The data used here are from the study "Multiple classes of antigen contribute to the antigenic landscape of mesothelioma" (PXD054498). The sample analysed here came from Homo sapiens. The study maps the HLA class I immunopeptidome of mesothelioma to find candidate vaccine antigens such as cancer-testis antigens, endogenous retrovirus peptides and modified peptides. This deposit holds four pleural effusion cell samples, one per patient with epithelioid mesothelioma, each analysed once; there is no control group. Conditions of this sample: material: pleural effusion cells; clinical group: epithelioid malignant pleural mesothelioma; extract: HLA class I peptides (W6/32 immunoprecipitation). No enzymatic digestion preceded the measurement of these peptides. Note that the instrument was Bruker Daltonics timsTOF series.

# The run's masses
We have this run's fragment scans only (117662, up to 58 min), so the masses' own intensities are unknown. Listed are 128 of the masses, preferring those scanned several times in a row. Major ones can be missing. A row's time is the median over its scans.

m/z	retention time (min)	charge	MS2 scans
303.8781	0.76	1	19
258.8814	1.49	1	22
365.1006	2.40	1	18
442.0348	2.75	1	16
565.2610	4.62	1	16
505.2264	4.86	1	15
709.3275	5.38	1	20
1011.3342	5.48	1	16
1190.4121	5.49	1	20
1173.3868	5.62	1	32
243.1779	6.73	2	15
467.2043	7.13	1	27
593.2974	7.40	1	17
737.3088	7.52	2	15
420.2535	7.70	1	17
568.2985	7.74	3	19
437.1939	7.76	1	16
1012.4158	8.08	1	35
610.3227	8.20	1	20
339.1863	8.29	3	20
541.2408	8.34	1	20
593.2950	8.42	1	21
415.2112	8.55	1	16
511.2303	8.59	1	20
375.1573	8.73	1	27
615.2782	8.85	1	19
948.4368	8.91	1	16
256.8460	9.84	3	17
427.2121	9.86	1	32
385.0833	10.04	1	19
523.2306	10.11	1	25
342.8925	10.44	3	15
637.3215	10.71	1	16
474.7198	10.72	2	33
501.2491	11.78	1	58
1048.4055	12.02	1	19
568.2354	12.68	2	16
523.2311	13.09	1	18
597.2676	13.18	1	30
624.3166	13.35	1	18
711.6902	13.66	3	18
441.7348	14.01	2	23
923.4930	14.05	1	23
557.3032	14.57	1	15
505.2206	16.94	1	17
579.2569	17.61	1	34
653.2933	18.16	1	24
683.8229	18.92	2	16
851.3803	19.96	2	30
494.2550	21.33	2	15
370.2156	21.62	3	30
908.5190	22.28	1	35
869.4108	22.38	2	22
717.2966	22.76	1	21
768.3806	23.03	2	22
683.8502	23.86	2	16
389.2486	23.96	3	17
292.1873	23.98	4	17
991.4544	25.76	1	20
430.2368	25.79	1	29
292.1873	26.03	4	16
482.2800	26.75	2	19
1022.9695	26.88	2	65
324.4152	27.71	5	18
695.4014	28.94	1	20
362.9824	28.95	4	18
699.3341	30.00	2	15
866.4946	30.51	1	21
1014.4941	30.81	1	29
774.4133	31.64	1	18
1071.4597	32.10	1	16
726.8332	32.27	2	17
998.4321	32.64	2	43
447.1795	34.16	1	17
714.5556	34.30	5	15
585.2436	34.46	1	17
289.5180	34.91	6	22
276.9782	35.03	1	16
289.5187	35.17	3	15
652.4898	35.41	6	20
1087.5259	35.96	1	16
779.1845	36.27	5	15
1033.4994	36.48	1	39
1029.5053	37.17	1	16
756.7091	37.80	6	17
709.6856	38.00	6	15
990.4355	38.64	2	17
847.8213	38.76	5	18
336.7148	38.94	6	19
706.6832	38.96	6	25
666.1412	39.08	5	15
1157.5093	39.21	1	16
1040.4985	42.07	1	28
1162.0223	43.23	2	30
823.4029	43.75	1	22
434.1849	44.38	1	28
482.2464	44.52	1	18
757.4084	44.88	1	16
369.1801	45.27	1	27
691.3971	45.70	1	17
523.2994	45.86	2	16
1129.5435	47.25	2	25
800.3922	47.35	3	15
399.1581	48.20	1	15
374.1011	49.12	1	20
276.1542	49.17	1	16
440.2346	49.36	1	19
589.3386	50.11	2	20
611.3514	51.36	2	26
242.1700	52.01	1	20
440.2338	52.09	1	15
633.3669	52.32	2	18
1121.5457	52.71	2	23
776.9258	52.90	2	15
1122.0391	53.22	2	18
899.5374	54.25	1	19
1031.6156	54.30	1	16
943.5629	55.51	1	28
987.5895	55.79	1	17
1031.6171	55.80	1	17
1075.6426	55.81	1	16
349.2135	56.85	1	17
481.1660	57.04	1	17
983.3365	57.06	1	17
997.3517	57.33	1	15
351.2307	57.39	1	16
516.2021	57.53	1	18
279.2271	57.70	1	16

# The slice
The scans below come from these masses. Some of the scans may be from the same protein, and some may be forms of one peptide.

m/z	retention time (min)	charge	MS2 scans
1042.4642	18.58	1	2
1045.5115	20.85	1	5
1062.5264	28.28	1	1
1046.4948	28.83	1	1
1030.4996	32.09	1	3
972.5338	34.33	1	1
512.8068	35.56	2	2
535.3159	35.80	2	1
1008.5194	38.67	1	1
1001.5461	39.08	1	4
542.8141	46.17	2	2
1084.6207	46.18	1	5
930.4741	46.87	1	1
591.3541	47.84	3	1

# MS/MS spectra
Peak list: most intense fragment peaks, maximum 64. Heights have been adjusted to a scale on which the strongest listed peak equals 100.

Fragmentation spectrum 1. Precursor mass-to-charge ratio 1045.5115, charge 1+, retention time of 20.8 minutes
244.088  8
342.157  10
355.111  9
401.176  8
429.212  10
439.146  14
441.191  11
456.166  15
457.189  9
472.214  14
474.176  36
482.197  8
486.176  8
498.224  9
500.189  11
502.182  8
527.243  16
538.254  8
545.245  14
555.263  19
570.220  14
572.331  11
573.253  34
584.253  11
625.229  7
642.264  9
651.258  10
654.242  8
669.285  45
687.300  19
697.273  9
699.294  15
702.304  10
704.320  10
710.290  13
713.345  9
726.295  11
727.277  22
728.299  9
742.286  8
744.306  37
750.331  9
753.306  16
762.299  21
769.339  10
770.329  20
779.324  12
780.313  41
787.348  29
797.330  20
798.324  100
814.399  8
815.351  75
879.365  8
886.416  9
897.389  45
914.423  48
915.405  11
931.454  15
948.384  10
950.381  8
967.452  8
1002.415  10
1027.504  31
Interpreted peaks: 244.088: internal-QD, 474.176: b4, 555.263: b5-H2O, 572.331: y6, 573.253: b5, 669.285: b6-H2O, 687.300: b6, 726.295: b7-H2O, 727.277: b7-NH3, 744.306: b7, 787.348: a8, 797.330: b8-H2O, 798.324: b8-NH3, 815.351: b8, 886.416: a9, 897.389: b9-NH3, 914.423: b9, 1027.504: prec-H2O
Assignment: TEQDVNGAVL
Chance of being right: 99%
Source protein: Sterile alpha motif domain-containing protein 9 (SAMD9, Q5K651)

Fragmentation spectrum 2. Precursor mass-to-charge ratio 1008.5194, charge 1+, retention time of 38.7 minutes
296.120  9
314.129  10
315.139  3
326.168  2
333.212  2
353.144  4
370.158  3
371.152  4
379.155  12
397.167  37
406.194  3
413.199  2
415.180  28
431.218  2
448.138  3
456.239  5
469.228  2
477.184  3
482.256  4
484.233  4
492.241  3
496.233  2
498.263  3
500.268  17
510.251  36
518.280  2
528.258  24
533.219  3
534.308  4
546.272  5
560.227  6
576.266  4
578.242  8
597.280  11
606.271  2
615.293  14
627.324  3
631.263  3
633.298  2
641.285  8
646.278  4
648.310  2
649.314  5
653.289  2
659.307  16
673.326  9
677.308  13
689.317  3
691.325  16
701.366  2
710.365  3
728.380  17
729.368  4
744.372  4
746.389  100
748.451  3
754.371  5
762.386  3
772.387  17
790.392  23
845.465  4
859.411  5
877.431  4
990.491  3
Interpreted peaks: 296.120: internal-PDT-H2O, 314.129: internal-PDT, 413.199: internal-VPDT, 415.180: internal-PDTT, 431.218: internal-DTTI, 528.258: internal-PDTTI, 534.308: y5, 576.266: b5, 615.293: internal-PDTTIS, 649.314: a6, 659.307: b6-H2O, 677.308: b6, 728.380: y7-H2O, 746.389: y7, 772.387: b7-H2O, 790.392: b7, 845.465: y8, 859.411: b8-H2O, 877.431: b8, 990.491: prec-H2O
Assignment: YVPDTTISL
Chance of being right: 98%
Source protein: Sterile alpha motif domain-containing protein 9 (SAMD9, Q5K651)

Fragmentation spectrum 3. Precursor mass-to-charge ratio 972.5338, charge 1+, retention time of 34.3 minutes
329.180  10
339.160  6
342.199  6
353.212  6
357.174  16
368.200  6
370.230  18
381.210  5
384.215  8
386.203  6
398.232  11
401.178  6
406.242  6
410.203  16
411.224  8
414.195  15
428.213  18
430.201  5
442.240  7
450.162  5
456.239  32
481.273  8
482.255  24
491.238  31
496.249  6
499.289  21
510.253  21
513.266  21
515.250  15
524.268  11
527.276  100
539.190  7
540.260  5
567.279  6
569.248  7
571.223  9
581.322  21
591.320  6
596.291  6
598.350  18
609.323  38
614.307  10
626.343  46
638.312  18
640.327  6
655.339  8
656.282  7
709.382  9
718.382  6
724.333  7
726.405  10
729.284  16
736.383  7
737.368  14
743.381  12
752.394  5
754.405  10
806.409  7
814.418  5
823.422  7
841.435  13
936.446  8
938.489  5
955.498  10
Interpreted peaks: 329.180: y3-H2O, 339.160: internal-ELN-H2O, 342.199: b3, 357.174: internal-ELN, 386.203: internal-AVQS, 398.232: internal-LNAV, 428.213: internal-ELNA, 456.239: b4, 499.289: y5-H2O, 510.253: b5-NH3, 527.276: b5, 598.350: a6, 609.323: b6-NH3, 614.307: y6-NH3, 626.343: b6, 726.405: y7-H2O, 736.383: b7-H2O, 737.368: b7-NH3, 754.405: b7, 823.422: b8-H2O, 841.435: b8, 955.498: prec-NH3
Assignment: VELNAVQSL
Chance of being right: 99%
Source protein: Beta-catenin-like protein 1 (CTNNBL1, Q8WYA6)

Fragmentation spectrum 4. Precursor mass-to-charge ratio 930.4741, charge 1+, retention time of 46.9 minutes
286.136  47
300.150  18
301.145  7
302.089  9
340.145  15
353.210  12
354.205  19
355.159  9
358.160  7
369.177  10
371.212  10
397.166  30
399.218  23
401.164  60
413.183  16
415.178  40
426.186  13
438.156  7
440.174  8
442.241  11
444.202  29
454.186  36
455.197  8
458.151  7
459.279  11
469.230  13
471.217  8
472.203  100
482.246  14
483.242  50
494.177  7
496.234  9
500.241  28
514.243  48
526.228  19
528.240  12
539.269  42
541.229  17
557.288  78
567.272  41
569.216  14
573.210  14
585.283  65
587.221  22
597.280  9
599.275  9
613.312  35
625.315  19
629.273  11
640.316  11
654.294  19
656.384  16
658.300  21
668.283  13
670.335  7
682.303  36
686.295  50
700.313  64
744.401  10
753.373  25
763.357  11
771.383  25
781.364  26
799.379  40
Interpreted peaks: 286.136: internal-LDG, 300.150: b3, 340.145: internal-ELD-H2O, 358.160: internal-ELD, 397.166: b4-H2O, 399.218: internal-LDGI, 401.164: internal-DGID, 415.178: b4, 444.202: a5, 454.186: b5-H2O, 455.197: b5-H2O M+1, 459.279: y4, 472.203: b5, 557.288: a6, 567.272: b6-H2O, 585.283: b6, 613.312: y6-H2O, 682.303: b7-H2O, 700.313: b7, 744.401: y7, 771.383: a8, 781.364: b8-H2O, 799.379: b8
Assignment: GELDGIDVL
Chance of being right: 99%
Source protein: Beta-catenin-like protein 1 (CTNNBL1, Q8WYA6)

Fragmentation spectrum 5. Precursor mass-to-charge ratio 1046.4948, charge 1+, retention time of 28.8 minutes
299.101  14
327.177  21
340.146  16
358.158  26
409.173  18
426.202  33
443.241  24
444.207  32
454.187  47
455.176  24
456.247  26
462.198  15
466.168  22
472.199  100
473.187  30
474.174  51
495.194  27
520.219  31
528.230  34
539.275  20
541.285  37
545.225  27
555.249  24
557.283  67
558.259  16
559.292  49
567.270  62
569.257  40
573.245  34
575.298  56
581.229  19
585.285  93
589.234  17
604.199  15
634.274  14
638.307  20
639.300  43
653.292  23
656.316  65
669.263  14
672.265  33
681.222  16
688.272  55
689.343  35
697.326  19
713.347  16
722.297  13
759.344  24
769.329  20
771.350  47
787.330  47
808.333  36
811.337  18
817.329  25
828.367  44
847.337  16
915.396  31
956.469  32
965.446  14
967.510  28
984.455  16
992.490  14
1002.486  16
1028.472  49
Interpreted peaks: 358.158: b3, 444.207: y5-H2O, 456.247: internal-EVNI, 472.199: b4, 557.283: y6-H2O, 567.270: b5-H2O, 575.298: y6, 585.285: b5, 638.307: b6-H2O, 639.300: b6-NH3, 656.316: b6, 689.343: y7, 713.347: b7, 811.337: b8-NH3, 828.367: b8, 915.396: b9, 1028.472: prec-H2O
Assignment: EEVNIAGDSL
Chance of being right: 99%
Source protein: E3 ubiquitin-protein ligase NEDD4-like (NEDD4L, Q96PU5)

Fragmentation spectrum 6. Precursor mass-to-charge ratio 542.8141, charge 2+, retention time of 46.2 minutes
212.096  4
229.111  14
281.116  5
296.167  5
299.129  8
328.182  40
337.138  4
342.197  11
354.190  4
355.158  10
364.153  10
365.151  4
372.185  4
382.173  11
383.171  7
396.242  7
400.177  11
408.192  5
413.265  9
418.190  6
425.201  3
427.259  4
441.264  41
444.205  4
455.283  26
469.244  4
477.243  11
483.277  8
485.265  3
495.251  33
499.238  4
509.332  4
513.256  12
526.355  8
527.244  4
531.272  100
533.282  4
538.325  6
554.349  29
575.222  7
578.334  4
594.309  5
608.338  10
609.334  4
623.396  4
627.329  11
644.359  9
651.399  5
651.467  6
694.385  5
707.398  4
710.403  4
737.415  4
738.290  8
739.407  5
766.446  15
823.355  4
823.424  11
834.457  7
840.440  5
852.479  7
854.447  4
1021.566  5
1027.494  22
Interpreted peaks: 212.096: internal-PN, 229.111: b2, 281.116: internal-PNS-H2O, 299.129: internal-PNS, 328.182: b3, 342.197: internal-EVL, 400.177: internal-PNST, 413.265: a4, 441.264: b4, 455.283: internal-EVLL, 513.256: y5-H2O, 526.355: a5, 531.272: y5, 554.349: b5, 623.396: a6, 627.329: y6-NH3, 644.359: y6, 651.399: b6, 834.457: b8-H2O, 852.479: b8
Assignment: VEVLLPNSTL
Chance of being right: 99%
Source protein: Sterile alpha motif domain-containing protein 9 (SAMD9, Q5K651)

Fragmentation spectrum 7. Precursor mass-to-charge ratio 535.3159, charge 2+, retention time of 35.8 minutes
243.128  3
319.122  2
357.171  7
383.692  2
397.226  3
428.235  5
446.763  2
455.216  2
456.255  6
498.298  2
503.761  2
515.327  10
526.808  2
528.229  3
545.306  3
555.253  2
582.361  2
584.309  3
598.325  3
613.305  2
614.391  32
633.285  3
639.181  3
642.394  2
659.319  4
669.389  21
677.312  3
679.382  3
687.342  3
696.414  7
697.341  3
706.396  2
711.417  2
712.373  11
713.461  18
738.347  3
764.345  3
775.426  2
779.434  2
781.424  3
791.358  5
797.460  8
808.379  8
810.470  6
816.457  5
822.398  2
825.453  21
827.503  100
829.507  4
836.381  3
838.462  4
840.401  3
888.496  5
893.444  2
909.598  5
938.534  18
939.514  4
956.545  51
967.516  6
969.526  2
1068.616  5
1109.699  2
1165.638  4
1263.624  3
Interpreted peaks: 243.128: b2, 357.171: b3, 498.298: y4-NH3, 515.327: y4, 526.808: prec-NH3++, 614.391: y5, 711.417: b6, 713.461: y6, 797.460: a7, 810.470: y7-NH3, 825.453: b7, 827.503: y7, 938.534: b8, 939.514: y8-NH3, 956.545: y8
Assignment: IENVVRNIL
Chance of being right: 99%
Source protein: Sterile alpha motif domain-containing protein 9 (SAMD9, Q5K651) (or a close relative)

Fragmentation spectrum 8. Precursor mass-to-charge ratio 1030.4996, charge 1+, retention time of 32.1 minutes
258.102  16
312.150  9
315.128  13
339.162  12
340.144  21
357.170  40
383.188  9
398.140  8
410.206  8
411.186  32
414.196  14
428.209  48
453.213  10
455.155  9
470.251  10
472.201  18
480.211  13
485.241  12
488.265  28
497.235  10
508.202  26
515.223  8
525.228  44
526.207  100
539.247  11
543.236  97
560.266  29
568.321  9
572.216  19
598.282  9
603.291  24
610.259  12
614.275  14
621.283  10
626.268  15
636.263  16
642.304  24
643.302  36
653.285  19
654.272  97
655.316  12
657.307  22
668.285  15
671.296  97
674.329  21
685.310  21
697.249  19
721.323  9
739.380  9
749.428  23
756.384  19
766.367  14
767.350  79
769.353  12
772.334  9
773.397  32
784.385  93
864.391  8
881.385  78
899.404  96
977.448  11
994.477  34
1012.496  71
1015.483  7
Interpreted peaks: 258.102: b2, 315.128: internal-ADQ, 357.170: b3, 410.206: b4-H2O, 411.186: b4-NH3, 414.196: internal-VADQ, 428.209: b4, 470.251: y4-H2O, 472.201: internal-DQLD, 488.265: y4, 525.228: b5-H2O, 526.207: b5-NH3, 543.236: b5, 603.291: y5, 643.302: a6, 653.285: b6-H2O, 654.272: b6-NH3, 657.307: y6-NH3, 671.296: b6, 674.329: y6, 756.384: a7, 766.367: b7-H2O, 767.350: b7-NH3, 773.397: y7, 784.385: b7, 881.385: b8-H2O, 899.404: b8, 1012.496: prec-H2O
Assignment: QEVADQLDL
Chance of being right: 99%
Source protein: CCR4-NOT transcription complex subunit 8 (CNOT8, Q9UFF9)

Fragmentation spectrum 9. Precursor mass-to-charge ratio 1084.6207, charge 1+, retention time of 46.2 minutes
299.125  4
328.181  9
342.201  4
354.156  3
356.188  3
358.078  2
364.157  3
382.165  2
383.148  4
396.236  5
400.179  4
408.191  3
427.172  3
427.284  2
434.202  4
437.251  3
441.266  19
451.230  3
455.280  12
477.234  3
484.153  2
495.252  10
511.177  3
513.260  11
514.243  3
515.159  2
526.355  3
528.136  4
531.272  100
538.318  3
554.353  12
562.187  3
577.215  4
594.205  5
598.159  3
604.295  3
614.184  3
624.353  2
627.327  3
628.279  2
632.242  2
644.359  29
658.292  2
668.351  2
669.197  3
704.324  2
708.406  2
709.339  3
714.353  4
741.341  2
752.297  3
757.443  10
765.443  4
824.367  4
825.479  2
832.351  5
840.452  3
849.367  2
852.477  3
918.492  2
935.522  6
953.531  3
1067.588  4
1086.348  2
The same neutral mass as scan 6, at another charge and at about the same time. Recurring here: that scan's b3, b4, b5, b8, y5 and y6.
Interpreted peaks: 328.181: b3, 342.201: internal-EVL, 400.179: internal-PNST, 441.266: b4, 455.280: internal-EVLL, 513.260: y5-H2O, 514.243: y5-NH3, 526.355: a5, 531.272: y5, 554.353: b5, 627.327: y6-NH3, 644.359: y6, 757.443: y7, 765.443: b7, 852.477: b8, 935.522: b9-H2O, 953.531: b9, 1067.588: prec-NH3
Assignment: VEVLLPNSTL
Chance of being right: 99%
Source protein: Sterile alpha motif domain-containing protein 9 (SAMD9, Q5K651)

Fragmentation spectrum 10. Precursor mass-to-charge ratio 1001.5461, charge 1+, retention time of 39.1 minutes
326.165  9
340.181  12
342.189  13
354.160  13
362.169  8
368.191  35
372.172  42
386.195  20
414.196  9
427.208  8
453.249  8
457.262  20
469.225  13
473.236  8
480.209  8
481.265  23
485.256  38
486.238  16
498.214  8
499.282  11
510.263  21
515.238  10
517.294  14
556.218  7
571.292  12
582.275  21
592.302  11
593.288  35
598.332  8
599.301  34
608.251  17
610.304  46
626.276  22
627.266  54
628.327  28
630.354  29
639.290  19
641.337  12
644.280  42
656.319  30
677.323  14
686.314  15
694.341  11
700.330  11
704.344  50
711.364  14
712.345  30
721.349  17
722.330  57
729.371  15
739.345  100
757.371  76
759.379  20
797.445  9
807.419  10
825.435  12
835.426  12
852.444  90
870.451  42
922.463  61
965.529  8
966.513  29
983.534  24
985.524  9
Interpreted peaks: 372.172: b3, 386.195: internal-INGT, 414.196: internal-EING, 457.262: a4, 485.256: b4, 499.282: y5-H2O, 517.294: y5, 582.275: b5-NH3, 599.301: b5, 628.327: a6, 639.290: b6-NH3, 656.319: b6, 729.371: a7, 757.371: b7, 852.444: b8-H2O, 870.451: b8, 983.534: prec-H2O
Assignment: LEEINGTIL
Chance of being right: 99%
Source protein: Sterile alpha motif domain-containing protein 9 (SAMD9, Q5K651)

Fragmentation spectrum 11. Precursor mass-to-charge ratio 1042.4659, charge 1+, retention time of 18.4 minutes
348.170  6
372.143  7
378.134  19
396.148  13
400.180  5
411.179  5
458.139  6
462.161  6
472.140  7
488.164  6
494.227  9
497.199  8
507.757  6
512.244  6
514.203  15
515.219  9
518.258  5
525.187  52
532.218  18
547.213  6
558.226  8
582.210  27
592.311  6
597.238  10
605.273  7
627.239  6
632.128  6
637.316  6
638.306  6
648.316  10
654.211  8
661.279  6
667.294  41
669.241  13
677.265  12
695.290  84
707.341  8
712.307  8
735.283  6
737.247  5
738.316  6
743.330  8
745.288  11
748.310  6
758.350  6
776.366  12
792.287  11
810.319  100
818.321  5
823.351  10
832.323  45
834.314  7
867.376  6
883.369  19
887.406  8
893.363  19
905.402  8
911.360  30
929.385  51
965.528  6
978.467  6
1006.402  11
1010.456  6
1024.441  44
Interpreted peaks: 348.170: y3, 396.148: b3, 497.199: a4, 525.187: b4, 582.210: b5, 667.294: a6, 695.290: b6, 758.350: y7-H2O, 776.366: y7, 810.319: b7, 883.369: a8, 887.406: y8-H2O, 893.363: b8-H2O, 905.402: y8, 911.360: b8, 1024.441: prec-H2O
Assignment: HEEEGIDTL
Chance of being right: 99%
Source protein: CCR4-NOT transcription complex subunit 8 (CNOT8, Q9UFF9)

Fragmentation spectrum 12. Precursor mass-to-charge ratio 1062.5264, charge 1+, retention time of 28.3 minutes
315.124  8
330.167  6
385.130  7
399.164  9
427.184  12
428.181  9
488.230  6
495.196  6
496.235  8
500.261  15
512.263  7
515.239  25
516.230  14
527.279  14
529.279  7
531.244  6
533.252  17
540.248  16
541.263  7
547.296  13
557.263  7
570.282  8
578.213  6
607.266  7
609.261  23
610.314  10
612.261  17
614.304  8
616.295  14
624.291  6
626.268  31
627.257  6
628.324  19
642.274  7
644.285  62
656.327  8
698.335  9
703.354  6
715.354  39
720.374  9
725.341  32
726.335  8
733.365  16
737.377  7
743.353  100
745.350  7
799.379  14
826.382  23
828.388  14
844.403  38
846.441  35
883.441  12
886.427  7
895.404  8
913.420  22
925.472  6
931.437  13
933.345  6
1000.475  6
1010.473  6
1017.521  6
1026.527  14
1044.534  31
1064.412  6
Interpreted peaks: 315.124: internal-GEQ, 330.167: b3, 488.230: a5, 516.230: b5, 529.279: y5-H2O, 547.296: y5, 616.295: a6, 626.268: b6-H2O, 627.257: b6-NH3, 644.285: b6, 715.354: y7-H2O, 725.341: b7-H2O, 726.335: b7-NH3, 733.365: y7, 743.353: b7, 826.382: b8-H2O, 844.403: b8, 846.441: y8, 913.420: b9-H2O, 931.437: b9, 1044.534: prec-H2O
Assignment: SEIGEQVTSL
Chance of being right: 99%
Source protein: Sterile alpha motif domain-containing protein 9 (SAMD9, Q5K651)

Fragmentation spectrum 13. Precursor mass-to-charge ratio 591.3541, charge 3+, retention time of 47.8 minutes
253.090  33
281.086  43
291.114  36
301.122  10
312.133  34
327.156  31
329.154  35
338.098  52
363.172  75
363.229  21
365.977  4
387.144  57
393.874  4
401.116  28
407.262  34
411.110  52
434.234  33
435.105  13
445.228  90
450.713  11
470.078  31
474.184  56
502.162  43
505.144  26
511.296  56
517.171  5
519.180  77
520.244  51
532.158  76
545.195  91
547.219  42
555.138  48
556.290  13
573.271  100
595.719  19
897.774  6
Interpreted peaks: no assignments
Assignment: unidentified

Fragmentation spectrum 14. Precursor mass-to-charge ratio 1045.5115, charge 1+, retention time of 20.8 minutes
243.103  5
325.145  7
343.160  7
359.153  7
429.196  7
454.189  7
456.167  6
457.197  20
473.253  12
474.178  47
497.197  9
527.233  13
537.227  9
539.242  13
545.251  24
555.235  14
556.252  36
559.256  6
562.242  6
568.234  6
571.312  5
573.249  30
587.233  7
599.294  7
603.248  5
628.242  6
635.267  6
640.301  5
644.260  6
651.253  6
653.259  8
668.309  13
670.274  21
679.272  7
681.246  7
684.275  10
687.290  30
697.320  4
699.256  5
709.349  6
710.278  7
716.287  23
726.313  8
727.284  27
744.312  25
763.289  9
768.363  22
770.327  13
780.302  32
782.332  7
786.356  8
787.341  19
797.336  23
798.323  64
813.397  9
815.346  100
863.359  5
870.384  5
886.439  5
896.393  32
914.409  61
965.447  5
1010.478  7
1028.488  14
Same precursor as scan 1 and at about the same time. Recurring here: that scan's b4, b5, b6, b7, b8 and b9.
Interpreted peaks: 243.103: internal-NGA, 343.160: internal-QDV, 359.153: b3, 457.197: internal-QDVN, 474.178: b4, 545.251: a5, 555.235: b5-H2O, 573.249: b5, 670.274: b6-NH3, 687.290: b6, 727.284: b7-NH3, 744.312: b7, 787.341: a8, 797.336: b8-H2O, 798.323: b8-NH3, 815.346: b8, 896.393: b9-H2O, 914.409: b9, 1028.488: prec-NH3
Assignment: TEQDVNGAVL
Chance of being right: 99%
Source protein: Sterile alpha motif domain-containing protein 9 (SAMD9, Q5K651)

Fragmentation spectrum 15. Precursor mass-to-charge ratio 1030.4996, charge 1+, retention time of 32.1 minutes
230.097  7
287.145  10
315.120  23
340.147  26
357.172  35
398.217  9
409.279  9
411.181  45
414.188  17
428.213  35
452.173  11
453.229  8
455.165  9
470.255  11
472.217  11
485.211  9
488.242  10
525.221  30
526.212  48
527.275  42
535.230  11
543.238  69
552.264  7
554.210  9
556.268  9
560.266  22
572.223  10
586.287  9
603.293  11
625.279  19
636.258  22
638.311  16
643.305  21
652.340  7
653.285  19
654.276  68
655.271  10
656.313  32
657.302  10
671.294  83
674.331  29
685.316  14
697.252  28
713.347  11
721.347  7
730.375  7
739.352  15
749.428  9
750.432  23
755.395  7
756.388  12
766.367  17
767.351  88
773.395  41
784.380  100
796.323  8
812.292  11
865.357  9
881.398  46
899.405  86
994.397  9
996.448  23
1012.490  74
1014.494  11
The same precursor as scan 8 and at about the same time. The peaks in common include that scan's b4, b5, b6, b7, b8, y5, y6 and y7.
Interpreted peaks: 357.172: b3, 411.181: b4-NH3, 428.213: b4, 470.255: y4-H2O, 525.221: b5-H2O, 526.212: b5-NH3, 543.238: b5, 603.293: y5, 643.305: a6, 653.285: b6-H2O, 654.276: b6-NH3, 655.271: b6-NH3 M+1, 656.313: y6-H2O, 657.302: y6-NH3, 671.294: b6, 674.331: y6, 755.395: y7-H2O, 756.388: a7, 766.367: b7-H2O, 767.351: b7-NH3, 773.395: y7, 784.380: b7, 881.398: b8-H2O, 899.405: b8, 1012.490: prec-H2O
Assignment: QEVADQLDL
Chance of being right: 99%
Source protein: CCR4-NOT transcription complex subunit 8 (CNOT8, Q9UFF9)

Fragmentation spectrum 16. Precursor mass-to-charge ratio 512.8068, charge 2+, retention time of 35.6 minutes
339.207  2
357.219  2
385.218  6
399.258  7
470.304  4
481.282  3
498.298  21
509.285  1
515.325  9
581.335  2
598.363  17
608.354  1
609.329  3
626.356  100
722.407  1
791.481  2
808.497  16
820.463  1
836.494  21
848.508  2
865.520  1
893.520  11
Interpreted peaks: 357.219: a3, 385.218: b3, 399.258: y4, 470.304: a4, 481.282: b4-NH3, 498.298: b4, 598.363: a5, 608.354: b5-H2O, 609.329: b5-NH3, 626.356: b5, 808.497: a7, 836.494: b7, 865.520: a8, 893.520: b8
Assignment: REVLQPIGL
Chance of being right: 99%
Source protein: Sterile alpha motif domain-containing protein 9 (SAMD9, Q5K651)

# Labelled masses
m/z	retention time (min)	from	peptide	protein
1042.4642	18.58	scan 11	HEEEGIDTL	CNOT8
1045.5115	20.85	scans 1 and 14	TEQDVNGAVL	SAMD9
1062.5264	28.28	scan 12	SEIGEQVTSL	SAMD9
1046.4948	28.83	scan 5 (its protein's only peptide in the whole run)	EEVNIAGDSL	NEDD4L (rests on one peptide)
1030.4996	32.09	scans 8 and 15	QEVADQLDL	CNOT8
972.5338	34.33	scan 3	VELNAVQSL	CTNNBL1
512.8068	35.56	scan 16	REVLQPIGL	SAMD9
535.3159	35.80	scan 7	IENVVRNIL	SAMD9 (or a close relative)
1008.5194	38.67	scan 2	YVPDTTISL	SAMD9
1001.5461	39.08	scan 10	LEEINGTIL	SAMD9
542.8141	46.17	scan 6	VEVLLPNSTL	SAMD9
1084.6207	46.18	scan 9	VEVLLPNSTL	SAMD9
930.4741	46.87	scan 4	GELDGIDVL	CTNNBL1
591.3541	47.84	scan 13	unassigned	-

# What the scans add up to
- Scans 1, 2, 6, 7, 9, 10, 12, 14 and 16: 7 peptides of Sterile alpha motif domain-containing protein 9 (SAMD9, Q5K651). These scans cover residues 37-46, 290-299, 611-619, 771-780, 897-905, 927-935 and 1416-1424 of its 1589 residues. 1 of the peptides could also come from a close relative.
- Scans 3 and 4: 2 peptides of Beta-catenin-like protein 1 (CTNNBL1, Q8WYA6). These scans cover residues 138-146 and 281-289 of its 563 residues.
- Scans 8, 11 and 15: 2 peptides of CCR4-NOT transcription complex subunit 8 (CNOT8, Q9UFF9). These scans cover residues 126-134 and 210-218 of its 292 residues.